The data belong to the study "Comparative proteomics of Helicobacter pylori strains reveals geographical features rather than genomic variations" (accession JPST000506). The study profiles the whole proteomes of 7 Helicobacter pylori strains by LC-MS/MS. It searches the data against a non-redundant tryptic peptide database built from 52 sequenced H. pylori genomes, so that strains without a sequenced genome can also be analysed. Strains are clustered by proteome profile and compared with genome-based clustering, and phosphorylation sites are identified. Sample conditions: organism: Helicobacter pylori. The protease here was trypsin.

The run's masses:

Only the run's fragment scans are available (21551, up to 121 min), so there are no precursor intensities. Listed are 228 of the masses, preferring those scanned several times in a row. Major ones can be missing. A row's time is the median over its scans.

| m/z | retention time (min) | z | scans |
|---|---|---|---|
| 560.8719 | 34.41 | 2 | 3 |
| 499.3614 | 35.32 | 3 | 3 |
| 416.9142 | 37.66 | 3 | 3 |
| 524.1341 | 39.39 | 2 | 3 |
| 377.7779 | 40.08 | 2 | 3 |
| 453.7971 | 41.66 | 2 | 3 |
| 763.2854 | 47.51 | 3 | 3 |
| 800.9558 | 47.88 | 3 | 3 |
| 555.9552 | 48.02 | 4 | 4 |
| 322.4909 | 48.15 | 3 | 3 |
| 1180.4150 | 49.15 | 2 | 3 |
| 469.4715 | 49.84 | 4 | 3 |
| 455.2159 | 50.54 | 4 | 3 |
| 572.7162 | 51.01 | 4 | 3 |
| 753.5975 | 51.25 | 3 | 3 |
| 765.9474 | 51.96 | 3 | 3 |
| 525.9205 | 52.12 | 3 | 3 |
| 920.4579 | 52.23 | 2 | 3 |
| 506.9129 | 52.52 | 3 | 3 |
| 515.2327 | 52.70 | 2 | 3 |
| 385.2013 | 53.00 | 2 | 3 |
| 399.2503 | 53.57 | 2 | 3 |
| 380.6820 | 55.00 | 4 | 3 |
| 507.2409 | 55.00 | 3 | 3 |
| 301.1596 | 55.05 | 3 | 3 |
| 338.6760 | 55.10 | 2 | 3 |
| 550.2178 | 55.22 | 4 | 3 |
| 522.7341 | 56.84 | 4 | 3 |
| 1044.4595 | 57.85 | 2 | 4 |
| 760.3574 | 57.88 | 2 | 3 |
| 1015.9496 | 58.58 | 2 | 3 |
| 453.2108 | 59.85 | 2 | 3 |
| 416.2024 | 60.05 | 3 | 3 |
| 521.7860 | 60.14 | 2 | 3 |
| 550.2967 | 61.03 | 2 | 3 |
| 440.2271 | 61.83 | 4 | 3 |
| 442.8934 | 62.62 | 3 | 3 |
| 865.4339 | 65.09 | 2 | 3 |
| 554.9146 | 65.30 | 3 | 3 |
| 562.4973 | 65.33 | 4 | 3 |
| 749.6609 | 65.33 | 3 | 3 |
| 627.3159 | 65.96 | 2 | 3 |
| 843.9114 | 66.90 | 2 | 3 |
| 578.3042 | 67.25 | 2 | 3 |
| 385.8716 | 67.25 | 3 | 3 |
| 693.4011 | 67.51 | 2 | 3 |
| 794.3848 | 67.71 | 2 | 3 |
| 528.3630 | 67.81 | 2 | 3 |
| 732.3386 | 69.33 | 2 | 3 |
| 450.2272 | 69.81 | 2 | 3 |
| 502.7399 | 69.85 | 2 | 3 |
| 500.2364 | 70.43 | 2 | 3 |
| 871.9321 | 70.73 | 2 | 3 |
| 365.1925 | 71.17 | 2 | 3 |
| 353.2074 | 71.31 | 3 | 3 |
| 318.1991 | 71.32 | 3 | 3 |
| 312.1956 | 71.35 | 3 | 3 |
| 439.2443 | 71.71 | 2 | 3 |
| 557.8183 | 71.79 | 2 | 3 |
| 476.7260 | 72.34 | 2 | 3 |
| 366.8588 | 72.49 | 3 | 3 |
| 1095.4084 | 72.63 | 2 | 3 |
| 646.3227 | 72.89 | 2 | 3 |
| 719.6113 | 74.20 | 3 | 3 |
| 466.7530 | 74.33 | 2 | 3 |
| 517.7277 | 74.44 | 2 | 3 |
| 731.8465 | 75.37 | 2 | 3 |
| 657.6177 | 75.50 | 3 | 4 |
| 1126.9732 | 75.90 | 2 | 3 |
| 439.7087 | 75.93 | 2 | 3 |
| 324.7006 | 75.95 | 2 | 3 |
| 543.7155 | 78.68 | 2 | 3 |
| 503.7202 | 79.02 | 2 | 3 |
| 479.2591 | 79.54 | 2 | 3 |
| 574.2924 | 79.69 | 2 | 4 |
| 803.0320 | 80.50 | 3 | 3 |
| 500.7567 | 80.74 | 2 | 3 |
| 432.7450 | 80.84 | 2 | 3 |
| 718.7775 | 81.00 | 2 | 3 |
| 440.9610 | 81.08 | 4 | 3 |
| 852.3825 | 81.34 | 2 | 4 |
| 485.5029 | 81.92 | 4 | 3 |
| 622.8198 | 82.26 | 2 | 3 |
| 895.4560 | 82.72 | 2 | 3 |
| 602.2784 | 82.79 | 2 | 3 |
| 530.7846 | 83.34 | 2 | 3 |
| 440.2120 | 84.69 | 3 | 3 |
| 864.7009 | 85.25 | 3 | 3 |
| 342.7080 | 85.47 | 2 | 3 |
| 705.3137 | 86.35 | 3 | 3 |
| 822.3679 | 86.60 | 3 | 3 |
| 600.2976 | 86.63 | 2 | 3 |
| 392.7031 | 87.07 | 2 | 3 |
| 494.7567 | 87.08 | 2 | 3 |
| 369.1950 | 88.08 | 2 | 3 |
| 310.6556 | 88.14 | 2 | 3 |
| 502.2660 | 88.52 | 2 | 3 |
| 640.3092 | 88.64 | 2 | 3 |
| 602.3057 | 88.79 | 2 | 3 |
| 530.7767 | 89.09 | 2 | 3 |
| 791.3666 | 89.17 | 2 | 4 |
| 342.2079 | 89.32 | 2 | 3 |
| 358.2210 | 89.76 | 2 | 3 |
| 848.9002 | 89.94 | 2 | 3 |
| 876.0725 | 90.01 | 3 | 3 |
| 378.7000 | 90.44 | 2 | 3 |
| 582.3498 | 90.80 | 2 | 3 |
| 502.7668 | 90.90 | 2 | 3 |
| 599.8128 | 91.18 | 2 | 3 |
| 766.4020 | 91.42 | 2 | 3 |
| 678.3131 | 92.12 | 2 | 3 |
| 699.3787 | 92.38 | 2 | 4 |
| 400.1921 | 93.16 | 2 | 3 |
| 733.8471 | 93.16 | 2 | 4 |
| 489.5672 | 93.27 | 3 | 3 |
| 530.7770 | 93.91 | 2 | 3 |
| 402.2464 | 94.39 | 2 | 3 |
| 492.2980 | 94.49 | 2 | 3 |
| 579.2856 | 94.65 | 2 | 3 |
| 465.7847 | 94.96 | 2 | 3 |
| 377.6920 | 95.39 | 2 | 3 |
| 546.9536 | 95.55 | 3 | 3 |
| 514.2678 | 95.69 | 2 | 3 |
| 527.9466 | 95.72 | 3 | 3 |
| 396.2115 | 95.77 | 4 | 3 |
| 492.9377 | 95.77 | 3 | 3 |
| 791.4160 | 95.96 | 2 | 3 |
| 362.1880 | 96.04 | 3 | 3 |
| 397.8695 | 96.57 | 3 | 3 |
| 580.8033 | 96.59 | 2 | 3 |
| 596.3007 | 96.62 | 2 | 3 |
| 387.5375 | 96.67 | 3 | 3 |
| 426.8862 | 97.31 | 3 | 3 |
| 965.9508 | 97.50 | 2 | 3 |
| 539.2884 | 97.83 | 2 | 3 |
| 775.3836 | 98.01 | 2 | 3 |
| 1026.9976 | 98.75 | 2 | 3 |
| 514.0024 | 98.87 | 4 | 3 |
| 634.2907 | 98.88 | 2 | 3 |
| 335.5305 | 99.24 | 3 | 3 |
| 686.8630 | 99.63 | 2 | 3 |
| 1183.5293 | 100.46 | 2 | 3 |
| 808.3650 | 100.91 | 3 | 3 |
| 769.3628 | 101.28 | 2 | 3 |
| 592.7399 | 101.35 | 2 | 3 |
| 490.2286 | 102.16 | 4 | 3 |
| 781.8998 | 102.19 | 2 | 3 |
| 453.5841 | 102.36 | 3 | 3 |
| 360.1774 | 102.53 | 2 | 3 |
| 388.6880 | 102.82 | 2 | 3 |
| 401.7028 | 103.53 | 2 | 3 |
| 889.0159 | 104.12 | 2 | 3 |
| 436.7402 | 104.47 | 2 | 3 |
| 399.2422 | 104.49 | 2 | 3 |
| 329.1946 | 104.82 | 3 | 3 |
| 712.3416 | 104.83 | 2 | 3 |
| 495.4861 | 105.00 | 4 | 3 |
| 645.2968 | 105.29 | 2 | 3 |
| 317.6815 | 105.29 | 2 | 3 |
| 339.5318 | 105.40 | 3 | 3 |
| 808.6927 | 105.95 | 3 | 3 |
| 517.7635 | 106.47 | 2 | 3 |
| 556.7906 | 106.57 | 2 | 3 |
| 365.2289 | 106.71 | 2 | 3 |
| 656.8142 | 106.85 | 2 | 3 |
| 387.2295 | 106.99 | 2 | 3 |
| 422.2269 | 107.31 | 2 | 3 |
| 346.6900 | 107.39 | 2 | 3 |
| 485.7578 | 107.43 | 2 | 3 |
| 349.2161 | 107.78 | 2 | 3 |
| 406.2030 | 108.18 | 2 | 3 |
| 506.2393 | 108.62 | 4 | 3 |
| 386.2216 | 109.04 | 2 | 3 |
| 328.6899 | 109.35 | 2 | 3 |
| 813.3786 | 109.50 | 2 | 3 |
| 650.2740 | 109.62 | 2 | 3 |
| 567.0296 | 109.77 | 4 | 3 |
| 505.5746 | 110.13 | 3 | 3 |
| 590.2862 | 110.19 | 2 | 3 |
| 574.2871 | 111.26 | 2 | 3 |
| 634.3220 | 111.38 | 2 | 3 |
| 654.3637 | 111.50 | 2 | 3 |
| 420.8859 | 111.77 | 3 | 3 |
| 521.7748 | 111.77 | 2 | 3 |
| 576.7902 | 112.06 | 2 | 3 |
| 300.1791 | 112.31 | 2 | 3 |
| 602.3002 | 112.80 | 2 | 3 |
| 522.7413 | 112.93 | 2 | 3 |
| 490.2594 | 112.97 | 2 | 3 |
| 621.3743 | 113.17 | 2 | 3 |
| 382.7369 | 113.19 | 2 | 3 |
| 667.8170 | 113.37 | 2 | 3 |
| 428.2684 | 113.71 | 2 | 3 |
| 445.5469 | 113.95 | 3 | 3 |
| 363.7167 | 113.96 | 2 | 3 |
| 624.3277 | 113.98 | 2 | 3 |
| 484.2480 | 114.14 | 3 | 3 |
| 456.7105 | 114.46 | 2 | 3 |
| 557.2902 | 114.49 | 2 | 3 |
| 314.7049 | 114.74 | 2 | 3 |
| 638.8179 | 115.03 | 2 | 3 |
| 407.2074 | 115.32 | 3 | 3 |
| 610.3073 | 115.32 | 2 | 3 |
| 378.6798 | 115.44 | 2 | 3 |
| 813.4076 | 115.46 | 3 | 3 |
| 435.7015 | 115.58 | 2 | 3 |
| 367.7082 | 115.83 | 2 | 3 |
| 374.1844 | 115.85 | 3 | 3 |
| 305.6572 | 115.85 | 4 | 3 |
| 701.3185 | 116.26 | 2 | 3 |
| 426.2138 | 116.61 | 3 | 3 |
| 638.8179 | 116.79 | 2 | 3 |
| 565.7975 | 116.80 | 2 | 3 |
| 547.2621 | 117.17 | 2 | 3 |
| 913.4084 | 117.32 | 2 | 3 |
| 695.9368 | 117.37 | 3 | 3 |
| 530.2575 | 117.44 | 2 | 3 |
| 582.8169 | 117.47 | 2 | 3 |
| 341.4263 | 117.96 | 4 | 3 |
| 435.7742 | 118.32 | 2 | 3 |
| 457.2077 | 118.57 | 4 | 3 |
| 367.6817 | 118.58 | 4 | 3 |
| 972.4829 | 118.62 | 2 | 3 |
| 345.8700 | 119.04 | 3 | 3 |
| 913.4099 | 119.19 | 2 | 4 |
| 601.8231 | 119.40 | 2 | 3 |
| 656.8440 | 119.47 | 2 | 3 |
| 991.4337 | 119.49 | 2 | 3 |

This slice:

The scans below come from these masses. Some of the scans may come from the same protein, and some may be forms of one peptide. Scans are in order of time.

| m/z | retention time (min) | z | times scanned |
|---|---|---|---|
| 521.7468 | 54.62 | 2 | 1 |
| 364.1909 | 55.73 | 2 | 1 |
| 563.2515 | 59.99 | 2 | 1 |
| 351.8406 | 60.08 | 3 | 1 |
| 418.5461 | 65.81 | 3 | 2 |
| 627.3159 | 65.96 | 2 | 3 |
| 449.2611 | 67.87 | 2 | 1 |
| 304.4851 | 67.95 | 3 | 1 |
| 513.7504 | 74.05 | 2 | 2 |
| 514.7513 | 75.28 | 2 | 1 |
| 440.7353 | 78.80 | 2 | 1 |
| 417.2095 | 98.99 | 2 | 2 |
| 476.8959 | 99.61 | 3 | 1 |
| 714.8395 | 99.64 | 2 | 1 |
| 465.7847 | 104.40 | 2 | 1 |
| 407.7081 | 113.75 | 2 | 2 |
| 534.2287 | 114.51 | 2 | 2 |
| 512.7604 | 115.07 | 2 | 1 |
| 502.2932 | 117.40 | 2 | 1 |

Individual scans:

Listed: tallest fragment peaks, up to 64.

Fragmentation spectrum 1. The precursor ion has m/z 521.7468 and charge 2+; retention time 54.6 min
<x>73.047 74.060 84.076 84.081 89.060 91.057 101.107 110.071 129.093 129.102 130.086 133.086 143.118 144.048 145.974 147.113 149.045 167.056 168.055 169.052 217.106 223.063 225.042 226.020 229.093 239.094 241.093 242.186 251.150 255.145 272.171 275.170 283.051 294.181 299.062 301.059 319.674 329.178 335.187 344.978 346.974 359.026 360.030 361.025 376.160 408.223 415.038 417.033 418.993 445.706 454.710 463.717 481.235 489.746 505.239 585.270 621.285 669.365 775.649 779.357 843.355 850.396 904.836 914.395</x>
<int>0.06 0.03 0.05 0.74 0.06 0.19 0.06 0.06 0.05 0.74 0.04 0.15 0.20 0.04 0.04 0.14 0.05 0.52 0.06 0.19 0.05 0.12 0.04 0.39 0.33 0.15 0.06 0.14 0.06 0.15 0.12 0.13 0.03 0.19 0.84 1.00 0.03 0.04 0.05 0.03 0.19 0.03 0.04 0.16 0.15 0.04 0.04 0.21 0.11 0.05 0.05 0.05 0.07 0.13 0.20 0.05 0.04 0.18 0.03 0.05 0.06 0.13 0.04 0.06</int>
ID: KAEEYM[Oxidation]QK
Conf.: probable
Close rivals: none found
Protein: beta-lactamase (B0X41_06565, A0AB36KBJ5)
Ions assigned: imm K-NH3 = 84.081 | a1 = 101.107 | y1-H2O = 129.102 | y1-NH3 = 130.086 | y1 = 147.113 | y2 = 275.170 | b3 = 329.178 | prec-CH4SO 2+ = 489.746 | y4 = 585.270 | b5 = 621.285 | y6-CH4SO = 779.357 | y6 = 843.355 | y7-CH4SO = 850.396 | y7 = 914.395

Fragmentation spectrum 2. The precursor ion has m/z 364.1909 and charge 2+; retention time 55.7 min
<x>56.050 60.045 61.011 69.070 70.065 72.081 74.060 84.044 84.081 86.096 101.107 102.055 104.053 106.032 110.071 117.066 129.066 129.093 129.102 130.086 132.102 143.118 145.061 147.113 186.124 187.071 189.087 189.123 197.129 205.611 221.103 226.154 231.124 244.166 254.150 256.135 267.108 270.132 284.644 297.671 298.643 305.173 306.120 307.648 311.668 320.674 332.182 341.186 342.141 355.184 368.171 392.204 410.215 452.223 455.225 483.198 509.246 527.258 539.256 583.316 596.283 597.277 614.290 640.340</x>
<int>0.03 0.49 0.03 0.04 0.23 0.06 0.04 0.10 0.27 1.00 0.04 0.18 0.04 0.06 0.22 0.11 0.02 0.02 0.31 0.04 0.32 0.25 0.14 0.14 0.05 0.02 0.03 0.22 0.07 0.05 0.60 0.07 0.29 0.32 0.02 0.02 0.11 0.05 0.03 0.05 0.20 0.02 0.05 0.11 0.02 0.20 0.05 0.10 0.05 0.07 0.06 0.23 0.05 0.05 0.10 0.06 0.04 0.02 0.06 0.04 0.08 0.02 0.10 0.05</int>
ID: SGKHEGI
Conf.: secure
Close rivals: none found
Protein: a variant or close relative of Protein VdlD (vdlD, P0A0Q7)
Ions assigned: a1 = 60.045 | imm E-H2O = 84.044 | imm K-NH3 = 84.081 | imm L/I = 86.096 | imm K = 101.107 | imm E = 102.055 | imm H = 110.071 | a2 = 117.066 | y1 = 132.102 | b2 = 145.061 | GK internal = 186.124 | EG internal = 187.071 | y2 = 189.123 | b4 2+ = 205.611 | HE internal = 267.108 | b5 2+ = 270.132 | b6 2+ = 298.643 | y6-H2O 2+ = 311.668 | y6 2+ = 320.674 | prec-H2O 2+ = 355.184 | b4-H2O = 392.204 | b4 = 410.215 | GKHE internal = 452.223 | y4 = 455.225 | b5 = 539.256 | y5 = 583.316 | b6 = 596.283 | y6 = 640.340

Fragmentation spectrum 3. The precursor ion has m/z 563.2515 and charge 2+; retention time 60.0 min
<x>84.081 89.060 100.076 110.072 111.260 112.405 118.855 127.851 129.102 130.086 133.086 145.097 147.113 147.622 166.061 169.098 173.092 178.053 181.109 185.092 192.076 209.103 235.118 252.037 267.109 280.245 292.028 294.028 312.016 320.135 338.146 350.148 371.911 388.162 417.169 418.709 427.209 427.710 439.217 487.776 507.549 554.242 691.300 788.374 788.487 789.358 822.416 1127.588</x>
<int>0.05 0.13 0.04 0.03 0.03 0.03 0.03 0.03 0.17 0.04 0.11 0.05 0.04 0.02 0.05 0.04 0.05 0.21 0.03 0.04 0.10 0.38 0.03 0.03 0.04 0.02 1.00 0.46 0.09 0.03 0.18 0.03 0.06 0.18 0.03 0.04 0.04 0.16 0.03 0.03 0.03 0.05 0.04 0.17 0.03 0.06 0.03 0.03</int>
ID: AHEPHDYEK
Conf.: secure
Close rivals: none found
Protein: site-specific DNA-methyltransferase (adenine-specific) (EC518_04655, A0A438XPA3)
Ions assigned: imm K-NH3 = 84.081 | imm H = 110.072 | y1-H2O = 129.102 | y1-NH3 = 130.086 | y1 = 147.113 | a2 = 181.109 | b2 = 209.103 | b3-H2O = 320.135 | b3 = 338.146 | y3 = 439.217 | y4 = 554.242 | y5 = 691.300

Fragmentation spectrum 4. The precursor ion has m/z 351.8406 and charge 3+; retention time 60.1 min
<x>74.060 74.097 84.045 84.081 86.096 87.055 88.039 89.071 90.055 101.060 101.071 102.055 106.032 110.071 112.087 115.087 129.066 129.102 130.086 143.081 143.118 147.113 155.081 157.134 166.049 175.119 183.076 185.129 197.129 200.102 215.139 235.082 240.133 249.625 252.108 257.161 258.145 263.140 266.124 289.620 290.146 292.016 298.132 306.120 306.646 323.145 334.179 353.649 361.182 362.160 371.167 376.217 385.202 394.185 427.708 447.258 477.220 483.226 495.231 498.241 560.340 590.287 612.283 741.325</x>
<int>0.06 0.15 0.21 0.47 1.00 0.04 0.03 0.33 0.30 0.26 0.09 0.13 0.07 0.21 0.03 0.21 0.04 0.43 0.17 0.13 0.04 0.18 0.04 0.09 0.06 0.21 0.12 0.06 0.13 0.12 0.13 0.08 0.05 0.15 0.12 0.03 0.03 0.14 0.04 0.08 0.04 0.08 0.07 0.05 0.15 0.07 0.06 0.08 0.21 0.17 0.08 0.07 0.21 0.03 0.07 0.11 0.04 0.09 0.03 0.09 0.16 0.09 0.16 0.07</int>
ID: AQLENHADR
Conf.: secure
Close rivals: none found
Protein: a variant or close relative of IS701 family transposase (RGC53_02595, A0AAW8XCX4)
Ions assigned: imm E-H2O = 84.045 | imm L/I = 86.096 | imm N = 87.055 | imm D = 88.039 | imm Q = 101.071 | imm E = 102.055 | imm H = 110.071 | imm R-NH3 = 112.087 | y1 = 175.119 | b2-NH3 = 183.076 | b2 = 200.102 | y4 2+ = 249.625 | y2 = 290.146 | y5-NH3 2+ = 298.132 | y5 2+ = 306.646 | NHA internal = 323.145 | y3 = 361.182 | y6-H2O 2+ = 362.160 | y6 2+ = 371.167 | y7 2+ = 427.708 | y8-NH3 2+ = 483.226 | y4 = 498.241 | y5 = 612.283 | y6 = 741.325

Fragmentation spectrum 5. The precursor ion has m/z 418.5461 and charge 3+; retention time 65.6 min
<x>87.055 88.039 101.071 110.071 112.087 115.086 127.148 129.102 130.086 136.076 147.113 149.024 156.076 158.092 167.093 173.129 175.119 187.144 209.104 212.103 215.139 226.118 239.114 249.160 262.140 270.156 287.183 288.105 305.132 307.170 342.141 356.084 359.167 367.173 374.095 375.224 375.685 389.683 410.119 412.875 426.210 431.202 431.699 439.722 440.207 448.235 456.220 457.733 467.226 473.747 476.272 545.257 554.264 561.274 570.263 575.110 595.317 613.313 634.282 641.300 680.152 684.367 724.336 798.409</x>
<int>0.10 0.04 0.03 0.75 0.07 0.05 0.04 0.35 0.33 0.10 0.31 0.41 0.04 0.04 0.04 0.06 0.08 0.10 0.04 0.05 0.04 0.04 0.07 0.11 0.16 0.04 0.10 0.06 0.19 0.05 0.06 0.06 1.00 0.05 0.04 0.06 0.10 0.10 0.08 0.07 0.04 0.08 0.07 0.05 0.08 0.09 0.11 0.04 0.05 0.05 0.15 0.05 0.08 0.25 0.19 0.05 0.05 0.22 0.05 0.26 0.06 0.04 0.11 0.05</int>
ID: RSDPNAHTLDK
Conf.: secure
Close rivals: none found
Protein: Cag pathogenicity island protein 3 (cag3, A0A2Z5VB73)
Ions assigned: imm N = 87.055 | imm D = 88.039 | imm H = 110.071 | imm R-NH3 = 112.087 | y1-H2O = 129.102 | y1-NH3 = 130.086 | y1 = 147.113 | TL-CO internal = 187.144 | AH internal = 209.104 | PN internal = 212.103 | TL internal = 215.139 | HT internal = 239.114 | y2 = 262.140 | y5 2+ = 307.170 | b3-NH3 = 342.141 | b3 = 359.167 | y3 = 375.224 | b7 2+ = 389.683 | prec-NH3 3+ = 412.875 | b8-H2O 2+ = 431.202 | b8-NH3 2+ = 431.699 | y8-NH3 2+ = 439.722 | b8 2+ = 440.207 | y8 2+ = 448.235 | b4 = 456.220 | HTLD internal = 467.226 | y4 = 476.272 | b10-H2O 2+ = 545.257 | b10 2+ = 554.264 | b5 = 570.263 | y5-H2O = 595.317 | b6 = 641.300 | y6 = 684.367 | y7 = 798.409

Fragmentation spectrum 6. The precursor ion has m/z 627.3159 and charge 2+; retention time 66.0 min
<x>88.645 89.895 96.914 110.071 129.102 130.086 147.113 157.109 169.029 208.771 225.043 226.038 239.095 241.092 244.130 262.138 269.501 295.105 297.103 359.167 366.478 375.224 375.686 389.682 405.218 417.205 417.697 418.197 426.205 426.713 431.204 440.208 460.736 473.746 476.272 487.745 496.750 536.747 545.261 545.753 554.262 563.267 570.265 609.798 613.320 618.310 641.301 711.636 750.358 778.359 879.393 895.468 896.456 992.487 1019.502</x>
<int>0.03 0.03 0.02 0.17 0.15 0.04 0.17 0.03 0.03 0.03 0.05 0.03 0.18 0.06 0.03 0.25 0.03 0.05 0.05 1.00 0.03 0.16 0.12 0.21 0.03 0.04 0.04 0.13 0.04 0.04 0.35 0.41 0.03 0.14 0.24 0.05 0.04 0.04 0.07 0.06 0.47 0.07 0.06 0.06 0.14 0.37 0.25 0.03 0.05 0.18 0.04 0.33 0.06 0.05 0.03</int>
The same neutral mass as scan 5, in a different charge state and at about the same time. Shared peaks include that scan's b6, b7 2+, b8 2+, b10 2+, y1, y2, y3 and y4.
ID: RSDPNAHTLDK
Conf.: secure
Close rivals: none found
Protein: Cag pathogenicity island protein 3 (cag3, A0A2Z5VB73)
Ions assigned: imm H = 110.071 | y1-H2O = 129.102 | y1-NH3 = 130.086 | y1 = 147.113 | y2-H2O = 244.130 | y2 = 262.138 | b3 = 359.167 | y3 = 375.224 | b7 2+ = 389.682 | b8-H2O 2+ = 431.204 | b8 2+ = 440.208 | y4 = 476.272 | b9-H2O 2+ = 487.745 | b9 2+ = 496.750 | b10-H2O 2+ = 545.261 | b10-NH3 2+ = 545.753 | b10 2+ = 554.262 | b5 = 570.265 | y5 = 613.320 | prec-H2O 2+ = 618.310 | b6 = 641.301 | a7 = 750.358 | b7 = 778.359 | b8 = 879.393 | y8 = 895.468 | b9 = 992.487

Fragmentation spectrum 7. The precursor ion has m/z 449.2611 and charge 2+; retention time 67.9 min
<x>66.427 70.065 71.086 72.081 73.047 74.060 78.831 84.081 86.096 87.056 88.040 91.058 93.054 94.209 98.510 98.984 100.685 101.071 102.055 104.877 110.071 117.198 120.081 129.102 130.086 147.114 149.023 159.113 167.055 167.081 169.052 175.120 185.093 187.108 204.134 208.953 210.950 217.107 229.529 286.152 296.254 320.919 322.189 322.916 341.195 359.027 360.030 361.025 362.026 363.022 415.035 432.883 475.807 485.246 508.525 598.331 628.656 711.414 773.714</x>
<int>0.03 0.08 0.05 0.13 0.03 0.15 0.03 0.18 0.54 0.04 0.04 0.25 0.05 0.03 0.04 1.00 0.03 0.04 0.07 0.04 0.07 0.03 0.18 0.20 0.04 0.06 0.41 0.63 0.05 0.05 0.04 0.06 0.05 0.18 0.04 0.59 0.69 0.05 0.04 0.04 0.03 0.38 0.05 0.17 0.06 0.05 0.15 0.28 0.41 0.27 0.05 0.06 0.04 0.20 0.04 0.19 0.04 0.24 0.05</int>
ID: SVIISH[Carbamidomethyl]GK
Conf.: uncertain
Close rivals: none found
Protein: Phosphate acyltransferase (plsX, Q9ZMN1), if the peptide is right
Ions assigned: imm V = 72.081 | imm K-NH3 = 84.081 | imm L/I = 86.096 | imm H = 110.071 | y1-H2O = 129.102 | y1-NH3 = 130.086 | y1 = 147.114 | a2 = 159.113 | b2 = 187.108 | y2 = 204.134 | y4 = 485.246 | y5 = 598.331 | y6 = 711.414

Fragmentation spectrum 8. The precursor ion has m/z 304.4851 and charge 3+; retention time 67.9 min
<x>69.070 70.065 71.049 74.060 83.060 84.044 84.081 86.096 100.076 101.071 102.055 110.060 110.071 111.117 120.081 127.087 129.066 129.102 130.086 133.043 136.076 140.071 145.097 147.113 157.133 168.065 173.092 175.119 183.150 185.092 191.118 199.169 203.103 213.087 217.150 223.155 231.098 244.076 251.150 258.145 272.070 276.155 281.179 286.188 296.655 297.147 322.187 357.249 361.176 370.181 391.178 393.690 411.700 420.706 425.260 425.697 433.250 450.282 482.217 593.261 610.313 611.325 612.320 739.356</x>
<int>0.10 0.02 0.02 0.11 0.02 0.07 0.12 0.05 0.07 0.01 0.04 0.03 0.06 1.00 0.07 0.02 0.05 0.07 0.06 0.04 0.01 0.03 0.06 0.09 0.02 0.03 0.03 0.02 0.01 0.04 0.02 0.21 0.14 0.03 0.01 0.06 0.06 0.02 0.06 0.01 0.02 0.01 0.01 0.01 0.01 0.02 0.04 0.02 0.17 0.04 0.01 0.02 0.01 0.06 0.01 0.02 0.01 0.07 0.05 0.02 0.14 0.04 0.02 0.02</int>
ID: ATEC[Carbamidomethyl]FRK
Conf.: probable
Close rivals: none found
Protein: beta-lactamase (B0X41_06565, A0AB36KBJ5)
Ions assigned: y1 2+ = 74.060 | imm E-H2O = 84.044 | imm K-NH3 = 84.081 | imm E = 102.055 | imm F = 120.081 | y1-H2O = 129.102 | y1-NH3 = 130.086 | imm C(cam) = 133.043 | a2 = 145.097 | y1 = 147.113 | b2 = 173.092 | y2-NH3 = 286.188 | y4-NH3 2+ = 297.147 | y5-H2O 2+ = 361.176 | y5 2+ = 370.181 | y6-H2O 2+ = 411.700 | y6 2+ = 420.706 | y3 = 450.282 | y4 = 610.313 | y5 = 739.356

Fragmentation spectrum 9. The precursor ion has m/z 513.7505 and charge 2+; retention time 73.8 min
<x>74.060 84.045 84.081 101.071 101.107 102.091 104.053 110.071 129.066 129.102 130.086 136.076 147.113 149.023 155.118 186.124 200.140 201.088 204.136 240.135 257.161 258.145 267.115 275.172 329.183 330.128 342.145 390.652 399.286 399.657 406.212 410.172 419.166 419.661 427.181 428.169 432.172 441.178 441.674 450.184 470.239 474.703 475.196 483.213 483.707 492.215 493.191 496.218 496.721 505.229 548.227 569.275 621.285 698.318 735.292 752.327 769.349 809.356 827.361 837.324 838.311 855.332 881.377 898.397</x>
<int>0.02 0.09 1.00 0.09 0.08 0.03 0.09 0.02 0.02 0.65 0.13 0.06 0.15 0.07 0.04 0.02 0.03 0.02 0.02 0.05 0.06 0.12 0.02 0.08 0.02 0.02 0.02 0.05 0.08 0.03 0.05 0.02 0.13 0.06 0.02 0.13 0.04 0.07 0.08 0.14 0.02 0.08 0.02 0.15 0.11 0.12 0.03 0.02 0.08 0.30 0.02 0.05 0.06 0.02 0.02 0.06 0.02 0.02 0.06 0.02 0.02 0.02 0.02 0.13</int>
Compared with scan 1, the neutral mass is about 15.99 Da lighter. Recurring here: scan 1's b3, b5, y1 and y2. Moved by the same mass: scan 1's y4 to 569.275, y6 to 827.361, y7 to 898.397.
ID: KAEEYMQK
Conf.: secure
Close rivals: none found
Protein: beta-lactamase (B0X41_06565, A0AB36KBJ5)
Ions assigned: imm E-H2O = 84.045 | imm K-NH3 = 84.081 | imm Q = 101.071 | a1 = 101.107 | imm M = 104.053 | y1-H2O = 129.102 | y1-NH3 = 130.086 | imm Y = 136.076 | y1 = 147.113 | b2 = 200.140 | y2-H2O = 257.161 | y2-NH3 = 258.145 | y2 = 275.172 | b3 = 329.183 | AEE internal = 330.128 | y3 = 406.212 | AEEY internal = 493.191 | y4 = 569.275 | b5 = 621.285 | y5 = 698.318 | b6 = 752.327 | y6-H2O = 809.356 | y6 = 827.361 | y7-NH3 = 881.377 | y7 = 898.397

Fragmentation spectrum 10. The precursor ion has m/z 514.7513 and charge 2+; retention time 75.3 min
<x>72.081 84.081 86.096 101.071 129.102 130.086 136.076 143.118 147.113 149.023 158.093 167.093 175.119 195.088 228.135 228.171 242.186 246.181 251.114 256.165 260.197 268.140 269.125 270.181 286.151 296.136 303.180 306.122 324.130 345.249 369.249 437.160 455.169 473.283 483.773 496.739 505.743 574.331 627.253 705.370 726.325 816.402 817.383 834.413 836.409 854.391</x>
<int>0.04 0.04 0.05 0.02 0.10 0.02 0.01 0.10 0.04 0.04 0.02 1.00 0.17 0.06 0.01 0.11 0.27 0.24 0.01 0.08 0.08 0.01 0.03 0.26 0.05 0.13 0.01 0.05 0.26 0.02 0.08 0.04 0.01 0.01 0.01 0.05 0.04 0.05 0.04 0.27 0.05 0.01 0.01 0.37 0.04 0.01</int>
ID: H[Carbamidomethyl]EMTAVQR
Conf.: favoured
Close rivals: [Carbamidomethyl]-HEMTAVQR - outside chance
These differ only in where the modification sits.
Protein: Thioredoxin reductase (trxB, P56431)
Ions assigned, taking the likeliest candidate: imm V = 72.081 | imm Q = 101.071 | y1-NH3 = 158.093 | a1 = 167.093 | y1 = 175.119 | VQ internal = 228.135 | y2-NH3 = 286.151 | a2 = 296.136 | y2 = 303.180 | b2-H2O = 306.122 | b2 = 324.130 | b3-H2O = 437.160 | b3 = 455.169 | y4 = 473.283 | prec-H2O 2+ = 505.743 | y5 = 574.331 | b5 = 627.253 | y6 = 705.370 | b6 = 726.325 | y7-H2O = 816.402 | y7-NH3 = 817.383 | y7 = 834.413 | b7 = 854.391

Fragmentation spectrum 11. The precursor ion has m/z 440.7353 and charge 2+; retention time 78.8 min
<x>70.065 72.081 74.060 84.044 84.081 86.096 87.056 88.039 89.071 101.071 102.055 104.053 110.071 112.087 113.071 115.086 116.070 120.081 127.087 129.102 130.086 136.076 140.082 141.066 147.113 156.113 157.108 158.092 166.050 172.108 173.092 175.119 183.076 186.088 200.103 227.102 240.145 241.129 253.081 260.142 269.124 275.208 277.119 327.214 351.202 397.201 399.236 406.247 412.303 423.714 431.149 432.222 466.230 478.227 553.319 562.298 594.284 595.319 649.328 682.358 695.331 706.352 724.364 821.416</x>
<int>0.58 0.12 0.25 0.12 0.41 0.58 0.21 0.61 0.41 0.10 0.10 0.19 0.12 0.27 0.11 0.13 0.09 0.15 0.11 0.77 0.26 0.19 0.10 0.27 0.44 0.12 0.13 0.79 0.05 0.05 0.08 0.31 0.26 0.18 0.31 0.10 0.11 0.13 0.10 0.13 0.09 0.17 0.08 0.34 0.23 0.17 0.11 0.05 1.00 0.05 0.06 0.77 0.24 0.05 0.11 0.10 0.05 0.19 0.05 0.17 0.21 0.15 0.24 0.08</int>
ID: REIYSGR
Conf.: secure
Close rivals: none found
Protein: cytochrome-c oxidase (ccoN, A0AAC8MZB3)
Ions assigned: imm E-H2O = 84.044 | imm L/I = 86.096 | imm E = 102.055 | imm R-NH3 = 112.087 | imm Y = 136.076 | y1-H2O = 157.108 | y1-NH3 = 158.092 | y1 = 175.119 | b2-NH3 = 269.124 | b3 = 399.236 | prec-NH3 2+ = 432.222 | b4 = 562.298 | y5 = 595.319 | b5 = 649.328 | b6 = 706.352 | y6 = 724.364

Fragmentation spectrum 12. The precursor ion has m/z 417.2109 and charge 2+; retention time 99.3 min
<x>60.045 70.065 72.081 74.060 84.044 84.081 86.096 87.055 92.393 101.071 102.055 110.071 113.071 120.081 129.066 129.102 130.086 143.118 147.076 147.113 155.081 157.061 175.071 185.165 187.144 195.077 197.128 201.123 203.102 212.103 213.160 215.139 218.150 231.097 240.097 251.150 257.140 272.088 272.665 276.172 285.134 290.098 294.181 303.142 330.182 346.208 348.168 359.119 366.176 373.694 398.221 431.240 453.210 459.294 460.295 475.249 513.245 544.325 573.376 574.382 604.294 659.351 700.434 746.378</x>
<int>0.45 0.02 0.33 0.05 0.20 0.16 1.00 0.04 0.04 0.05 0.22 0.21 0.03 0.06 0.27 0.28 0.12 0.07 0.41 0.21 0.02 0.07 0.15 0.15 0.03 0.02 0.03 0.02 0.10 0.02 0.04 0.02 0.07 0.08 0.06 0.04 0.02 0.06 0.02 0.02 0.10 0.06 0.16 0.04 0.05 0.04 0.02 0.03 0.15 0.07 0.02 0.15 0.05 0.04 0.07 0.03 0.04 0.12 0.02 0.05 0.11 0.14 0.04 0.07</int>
ID: SSDIHFK
Conf.: secure
Close rivals: none found
Protein: Cell division topological specificity factor (minE, O25099)
Ions assigned: a1 = 60.045 | imm K-NH3 = 84.081 | imm L/I = 86.096 | imm H = 110.071 | imm F = 120.081 | y1-H2O = 129.102 | y1-NH3 = 130.086 | a2 = 147.076 | y1 = 147.113 | b2-H2O = 157.061 | b2 = 175.071 | IH internal = 251.150 | HF-CO internal = 257.140 | b3-H2O = 272.088 | y4 2+ = 272.665 | y2-H2O = 276.172 | HF internal = 285.134 | b3 = 290.098 | y2 = 294.181 | y5 2+ = 330.182 | DIH internal = 366.176 | y6 2+ = 373.694 | IHF internal = 398.221 | y3 = 431.240 | SDIH internal = 453.210 | DIHF internal = 513.245 | y4 = 544.325 | y5 = 659.351 | y6 = 746.378

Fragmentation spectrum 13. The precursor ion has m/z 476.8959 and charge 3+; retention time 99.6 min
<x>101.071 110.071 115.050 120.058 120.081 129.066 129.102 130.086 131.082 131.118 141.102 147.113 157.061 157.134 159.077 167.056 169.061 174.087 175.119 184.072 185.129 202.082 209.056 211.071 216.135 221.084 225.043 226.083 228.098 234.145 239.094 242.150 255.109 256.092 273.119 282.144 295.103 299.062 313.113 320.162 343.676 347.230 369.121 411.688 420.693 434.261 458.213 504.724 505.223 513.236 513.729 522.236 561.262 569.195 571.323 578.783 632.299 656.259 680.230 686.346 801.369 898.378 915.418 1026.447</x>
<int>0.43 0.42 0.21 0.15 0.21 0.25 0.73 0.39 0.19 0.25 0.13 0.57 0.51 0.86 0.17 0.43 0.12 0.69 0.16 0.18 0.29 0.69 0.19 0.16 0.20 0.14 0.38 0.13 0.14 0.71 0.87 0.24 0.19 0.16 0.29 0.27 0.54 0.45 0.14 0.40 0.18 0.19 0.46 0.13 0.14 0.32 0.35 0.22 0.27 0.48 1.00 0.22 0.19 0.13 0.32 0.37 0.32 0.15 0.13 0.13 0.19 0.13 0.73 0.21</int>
ID: NSALQNDDHSISK
Conf.: secure
Close rivals: none found
Protein: site-specific DNA-methyltransferase (adenine-specific) (EC518_04655, A0A438XPA3)
Ions assigned: imm Q = 101.071 | imm H = 110.071 | y1-H2O = 129.102 | y1-NH3 = 130.086 | SA-CO internal = 131.082 | y1 = 147.113 | AL-CO internal = 157.134 | SA internal = 159.077 | a2 = 174.087 | b2-H2O = 184.072 | AL internal = 185.129 | b2 = 202.082 | y2-H2O = 216.135 | y2 = 234.145 | LQ internal = 242.150 | b3-H2O = 255.109 | b3-NH3 = 256.092 | b3 = 273.119 | y6 2+ = 343.676 | y3 = 347.230 | y4 = 434.261 | y8 2+ = 458.213 | y9-H2O 2+ = 513.236 | y9-NH3 2+ = 513.729 | y9 2+ = 522.236 | y5 = 571.323 | y10 2+ = 578.783 | y6 = 686.346 | y7 = 801.369 | y8-NH3 = 898.378 | y8 = 915.418 | y9-NH3 = 1026.447

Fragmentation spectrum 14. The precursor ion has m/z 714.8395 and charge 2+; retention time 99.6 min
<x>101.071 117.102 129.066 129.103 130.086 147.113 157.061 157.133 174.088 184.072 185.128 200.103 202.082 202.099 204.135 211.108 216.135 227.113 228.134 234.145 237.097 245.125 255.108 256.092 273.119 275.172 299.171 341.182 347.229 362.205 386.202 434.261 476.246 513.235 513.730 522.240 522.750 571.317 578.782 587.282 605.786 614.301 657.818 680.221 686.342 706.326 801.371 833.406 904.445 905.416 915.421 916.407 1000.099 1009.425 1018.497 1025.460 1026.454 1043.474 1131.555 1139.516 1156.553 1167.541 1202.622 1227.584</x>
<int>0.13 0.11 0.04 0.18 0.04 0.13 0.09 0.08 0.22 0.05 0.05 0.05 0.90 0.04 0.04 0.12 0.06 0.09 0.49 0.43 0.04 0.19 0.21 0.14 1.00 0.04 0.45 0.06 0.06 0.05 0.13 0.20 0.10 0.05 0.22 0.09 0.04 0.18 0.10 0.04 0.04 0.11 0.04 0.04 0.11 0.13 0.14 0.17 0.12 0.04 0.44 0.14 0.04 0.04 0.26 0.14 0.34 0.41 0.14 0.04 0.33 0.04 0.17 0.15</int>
The same neutral mass as scan 13, at another charge and at about the same time. Recurring here: scan 13's y3, y4, y5, y6, y7, y8, y9 2+ and y10 2+.
ID: NSALQNDDHSISK
Conf.: secure
Close rivals: none found
Protein: site-specific DNA-methyltransferase (adenine-specific) (EC518_04655, A0A438XPA3)
Ions assigned: imm Q = 101.071 | y1-H2O = 129.103 | y1-NH3 = 130.086 | y1 = 147.113 | AL-CO internal = 157.133 | a2 = 174.088 | b2-H2O = 184.072 | AL internal = 185.128 | b2 = 202.082 | y2-H2O = 216.135 | y2 = 234.145 | a3 = 245.125 | b3-H2O = 255.108 | b3-NH3 = 256.092 | b3 = 273.119 | y3 = 347.229 | b4 = 386.202 | y4 = 434.261 | y9-H2O 2+ = 513.235 | y9-NH3 2+ = 513.730 | y9 2+ = 522.240 | y5 = 571.317 | y10 2+ = 578.782 | y11-NH3 2+ = 605.786 | y11 2+ = 614.301 | y12 2+ = 657.818 | y6 = 686.342 | prec-NH3 2+ = 706.326 | y7 = 801.371 | y8 = 915.421 | y9-H2O = 1025.460 | y9-NH3 = 1026.454 | y9 = 1043.474 | y10 = 1156.553 | y11 = 1227.584

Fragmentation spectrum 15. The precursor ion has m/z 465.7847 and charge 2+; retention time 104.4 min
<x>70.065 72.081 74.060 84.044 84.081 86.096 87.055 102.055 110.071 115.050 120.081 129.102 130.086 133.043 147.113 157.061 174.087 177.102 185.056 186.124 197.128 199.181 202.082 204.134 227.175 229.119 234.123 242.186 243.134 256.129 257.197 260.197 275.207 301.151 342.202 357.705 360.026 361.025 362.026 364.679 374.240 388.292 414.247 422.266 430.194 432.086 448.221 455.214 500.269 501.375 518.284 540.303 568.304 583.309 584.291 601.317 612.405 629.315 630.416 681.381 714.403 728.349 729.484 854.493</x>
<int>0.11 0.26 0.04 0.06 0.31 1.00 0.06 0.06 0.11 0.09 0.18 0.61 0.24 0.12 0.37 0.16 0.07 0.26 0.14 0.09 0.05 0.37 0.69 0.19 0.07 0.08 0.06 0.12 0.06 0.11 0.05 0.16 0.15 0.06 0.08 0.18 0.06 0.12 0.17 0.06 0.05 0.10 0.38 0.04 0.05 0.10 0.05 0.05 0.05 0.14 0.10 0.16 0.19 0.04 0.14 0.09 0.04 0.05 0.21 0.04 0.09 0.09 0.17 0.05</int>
ID: SNVEILKK
Conf.: secure
Close rivals: none found
Protein: site-specific DNA-methyltransferase (adenine-specific) (EC518_04655, A0A438XPA3)
Ions assigned: imm V = 72.081 | imm E-H2O = 84.044 | imm K-NH3 = 84.081 | imm L/I = 86.096 | imm N = 87.055 | imm E = 102.055 | y1-H2O = 129.102 | y1-NH3 = 130.086 | y1 = 147.113 | a2 = 174.087 | b2-NH3 = 185.056 | b2 = 202.082 | y2-H2O = 257.197 | y2 = 275.207 | b3 = 301.151 | VEI internal = 342.202 | y3 = 388.292 | y7 2+ = 422.266 | b4 = 430.194 | y4 = 501.375 | y5-H2O = 612.405 | y5 = 630.416 | y6 = 729.484

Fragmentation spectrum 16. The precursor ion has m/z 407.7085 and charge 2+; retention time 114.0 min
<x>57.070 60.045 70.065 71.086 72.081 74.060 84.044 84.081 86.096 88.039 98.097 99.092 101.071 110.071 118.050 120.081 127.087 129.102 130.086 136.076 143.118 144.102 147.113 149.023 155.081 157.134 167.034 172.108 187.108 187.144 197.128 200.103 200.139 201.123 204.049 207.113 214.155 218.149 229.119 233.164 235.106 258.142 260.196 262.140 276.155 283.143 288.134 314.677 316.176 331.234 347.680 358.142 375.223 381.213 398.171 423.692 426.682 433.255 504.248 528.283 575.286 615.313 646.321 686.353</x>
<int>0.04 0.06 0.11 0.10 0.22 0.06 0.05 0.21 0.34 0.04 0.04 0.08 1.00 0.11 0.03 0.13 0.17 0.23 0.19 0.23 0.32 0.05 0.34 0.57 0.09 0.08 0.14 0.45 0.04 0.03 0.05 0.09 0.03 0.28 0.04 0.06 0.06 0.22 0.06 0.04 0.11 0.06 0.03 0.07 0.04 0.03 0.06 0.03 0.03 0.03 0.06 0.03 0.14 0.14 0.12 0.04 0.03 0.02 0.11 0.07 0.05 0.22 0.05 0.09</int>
ID: [Carbamidomethyl]-AASFYAK
Conf.: probable
Close rivals: none found
Protein: Putative beta-lactamase HcpC (hcpC, O25728)
Ions assigned: imm S = 60.045 | imm K-NH3 = 84.081 | a1 = 101.071 | imm F = 120.081 | y1-H2O = 129.102 | y1-NH3 = 130.086 | imm Y = 136.076 | y1 = 147.113 | a2 = 172.108 | b2 = 200.103 | y2-H2O = 200.139 | y2-NH3 = 201.123 | SF-CO internal = 207.113 | y2 = 218.149 | SF internal = 235.106 | y3 = 381.213 | SFY internal = 398.171 | y4 = 528.283 | y5 = 615.313 | y6 = 686.353

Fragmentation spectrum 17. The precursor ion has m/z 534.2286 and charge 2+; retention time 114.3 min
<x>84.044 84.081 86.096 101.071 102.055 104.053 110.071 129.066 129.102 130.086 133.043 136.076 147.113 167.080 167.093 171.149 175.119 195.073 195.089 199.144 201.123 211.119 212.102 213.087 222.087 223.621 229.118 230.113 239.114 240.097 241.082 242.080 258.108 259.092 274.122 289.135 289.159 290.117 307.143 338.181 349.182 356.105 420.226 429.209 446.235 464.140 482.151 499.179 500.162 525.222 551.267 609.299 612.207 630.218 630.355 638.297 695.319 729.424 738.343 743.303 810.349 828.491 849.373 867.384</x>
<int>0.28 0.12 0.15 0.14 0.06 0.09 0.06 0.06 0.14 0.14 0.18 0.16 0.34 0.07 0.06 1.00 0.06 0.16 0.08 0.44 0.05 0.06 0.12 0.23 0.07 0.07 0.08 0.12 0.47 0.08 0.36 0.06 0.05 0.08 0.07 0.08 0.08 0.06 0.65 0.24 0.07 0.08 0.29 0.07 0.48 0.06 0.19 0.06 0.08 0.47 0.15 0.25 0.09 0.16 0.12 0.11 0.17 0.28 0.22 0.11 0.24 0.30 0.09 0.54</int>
ID: QEDGSMLC[Carbamidomethyl]K
Conf.: secure
Close rivals: none found
Protein: a variant or close relative of Thioredoxin reductase (trxB, P56431)
Ions assigned: imm E-H2O = 84.044 | imm K-NH3 = 84.081 | imm L/I = 86.096 | a1 = 101.071 | imm E = 102.055 | imm M = 104.053 | y1-H2O = 129.102 | y1-NH3 = 130.086 | imm C(cam) = 133.043 | y1 = 147.113 | a2 = 230.113 | b2-H2O = 240.097 | b2-NH3 = 241.082 | b2 = 258.108 | y2-H2O = 289.135 | y2-NH3 = 290.117 | y2 = 307.143 | b3-NH3 = 356.105 | y3 = 420.226 | b5-H2O = 499.179 | b5-NH3 = 500.162 | prec-H2O 2+ = 525.222 | y4 = 551.267 | b6-H2O = 630.218 | y5 = 638.297 | y6 = 695.319 | b7-H2O = 743.303 | y7 = 810.349

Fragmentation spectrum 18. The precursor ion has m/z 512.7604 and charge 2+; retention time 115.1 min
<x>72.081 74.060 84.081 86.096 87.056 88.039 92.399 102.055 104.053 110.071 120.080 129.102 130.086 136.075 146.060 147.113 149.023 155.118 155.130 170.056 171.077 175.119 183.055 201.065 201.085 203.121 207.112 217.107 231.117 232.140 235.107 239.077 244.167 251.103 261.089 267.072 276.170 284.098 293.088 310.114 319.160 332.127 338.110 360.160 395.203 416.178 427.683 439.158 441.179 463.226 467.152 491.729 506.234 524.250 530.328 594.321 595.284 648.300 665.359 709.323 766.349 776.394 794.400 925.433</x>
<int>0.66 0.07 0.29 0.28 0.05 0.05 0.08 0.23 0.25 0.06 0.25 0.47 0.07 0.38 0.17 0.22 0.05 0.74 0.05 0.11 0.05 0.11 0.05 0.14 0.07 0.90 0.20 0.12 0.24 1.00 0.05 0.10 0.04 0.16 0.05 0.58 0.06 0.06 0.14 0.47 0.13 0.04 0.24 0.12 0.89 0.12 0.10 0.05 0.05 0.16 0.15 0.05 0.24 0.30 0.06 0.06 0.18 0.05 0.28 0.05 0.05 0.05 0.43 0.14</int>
ID: VMEAFKGDK
Conf.: secure
Close rivals: none found
Protein: Uncharacterized protein (EGV97_04790, A0A1V3AXA3)
Ions assigned: imm V = 72.081 | imm K-NH3 = 84.081 | imm D = 88.039 | imm E = 102.055 | imm M = 104.053 | imm F = 120.080 | y1-H2O = 129.102 | y1-NH3 = 130.086 | y1 = 147.113 | a2 = 203.121 | b2 = 231.117 | y3 = 319.160 | MEA internal = 332.127 | b3 = 360.160 | y8 2+ = 463.226 | y5 = 594.321 | y6 = 665.359 | y7-H2O = 776.394 | y7 = 794.400 | y8 = 925.433

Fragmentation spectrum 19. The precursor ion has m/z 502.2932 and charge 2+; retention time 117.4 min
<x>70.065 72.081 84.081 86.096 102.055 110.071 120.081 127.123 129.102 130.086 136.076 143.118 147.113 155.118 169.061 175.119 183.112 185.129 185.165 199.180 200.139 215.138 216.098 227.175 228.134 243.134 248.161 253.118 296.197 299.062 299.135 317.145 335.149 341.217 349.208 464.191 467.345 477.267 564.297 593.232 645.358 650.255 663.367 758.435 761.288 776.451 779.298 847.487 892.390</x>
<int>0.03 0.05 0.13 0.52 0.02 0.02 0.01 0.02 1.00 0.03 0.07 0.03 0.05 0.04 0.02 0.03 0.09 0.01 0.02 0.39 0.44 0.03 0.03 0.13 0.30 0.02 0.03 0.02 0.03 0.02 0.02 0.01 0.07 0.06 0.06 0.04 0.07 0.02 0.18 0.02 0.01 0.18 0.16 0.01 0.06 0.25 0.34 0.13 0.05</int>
ID: [Carbamidomethyl]-VALVSQTTK
Conf.: probable
Close rivals: none found
Protein: 4-hydroxy-3-methylbut-2-enyl diphosphate reductase (ispH, A0A0B2EEE6)
Ions assigned: imm V = 72.081 | imm K-NH3 = 84.081 | imm L/I = 86.096 | a1 = 129.102 | y1-NH3 = 130.086 | y1 = 147.113 | AL internal = 185.129 | a2 = 200.139 | SQ internal = 216.098 | b2 = 228.134 | y2 = 248.161 | SQT-H2O internal = 299.135 | SQT internal = 317.145 | b3 = 341.217 | y3 = 349.208 | y4 = 477.267 | y5 = 564.297 | y6-H2O = 645.358 | y6 = 663.367 | y7-H2O = 758.435 | y7 = 776.451 | y8 = 847.487

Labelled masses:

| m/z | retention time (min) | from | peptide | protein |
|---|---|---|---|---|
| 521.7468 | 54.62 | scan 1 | KAEEYM[Oxidation]QK | beta-lactamase (A0AB36KBJ5) |
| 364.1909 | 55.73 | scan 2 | SGKHEGI | a variant or close relative of vdlD |
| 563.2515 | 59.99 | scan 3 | AHEPHDYEK | site-specific DNA-methyltransferase (adenine-specific) (A0A438XPA3) |
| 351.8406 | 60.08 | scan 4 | AQLENHADR | a variant or close relative of IS701 family transposase (A0AAW8XCX4) |
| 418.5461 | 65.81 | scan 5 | RSDPNAHTLDK | cag3 |
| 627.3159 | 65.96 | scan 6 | RSDPNAHTLDK | cag3 |
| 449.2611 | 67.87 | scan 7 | SVIISH[Carbamidomethyl]GK (uncertain) | plsX, if the peptide is right |
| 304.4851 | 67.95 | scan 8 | ATEC[Carbamidomethyl]FRK | beta-lactamase (A0AB36KBJ5) |
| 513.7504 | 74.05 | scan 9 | KAEEYMQK | beta-lactamase (A0AB36KBJ5) |
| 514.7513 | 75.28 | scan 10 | H[Carbamidomethyl]EMTAVQR (site uncertain) | trxB |
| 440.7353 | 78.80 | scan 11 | REIYSGR | ccoN |
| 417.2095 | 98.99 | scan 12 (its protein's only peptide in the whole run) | SSDIHFK | minE (rests on one peptide) |
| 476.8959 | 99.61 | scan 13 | NSALQNDDHSISK | site-specific DNA-methyltransferase (adenine-specific) (A0A438XPA3) |
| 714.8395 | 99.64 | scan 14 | NSALQNDDHSISK | site-specific DNA-methyltransferase (adenine-specific) (A0A438XPA3) |
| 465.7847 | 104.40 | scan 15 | SNVEILKK | site-specific DNA-methyltransferase (adenine-specific) (A0A438XPA3) |
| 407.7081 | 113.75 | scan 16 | [Carbamidomethyl]-AASFYAK | hcpC |
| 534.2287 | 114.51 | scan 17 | QEDGSMLC[Carbamidomethyl]K | a variant or close relative of trxB |
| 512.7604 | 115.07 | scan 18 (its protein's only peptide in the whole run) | VMEAFKGDK | Uncharacterized protein (A0A1V3AXA3) (rests on one peptide) |
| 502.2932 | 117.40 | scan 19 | [Carbamidomethyl]-VALVSQTTK | ispH |

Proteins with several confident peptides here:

- Scans 1, 8 and 9: 2 peptides of beta-lactamase (B0X41_06565, A0AB36KBJ5). These scans cover residues 157-163 and 231-238 of its 256 residues.
- Scans 3, 13, 14 and 15: 3 peptides of site-specific DNA-methyltransferase (adenine-specific) (EC518_04655, A0A438XPA3). These scans cover residues 93-105, 522-529 and 558-566 of its 679 residues.
- Scans 10 and 17: 2 peptides of Thioredoxin reductase (trxB, P56431) or of its close relatives.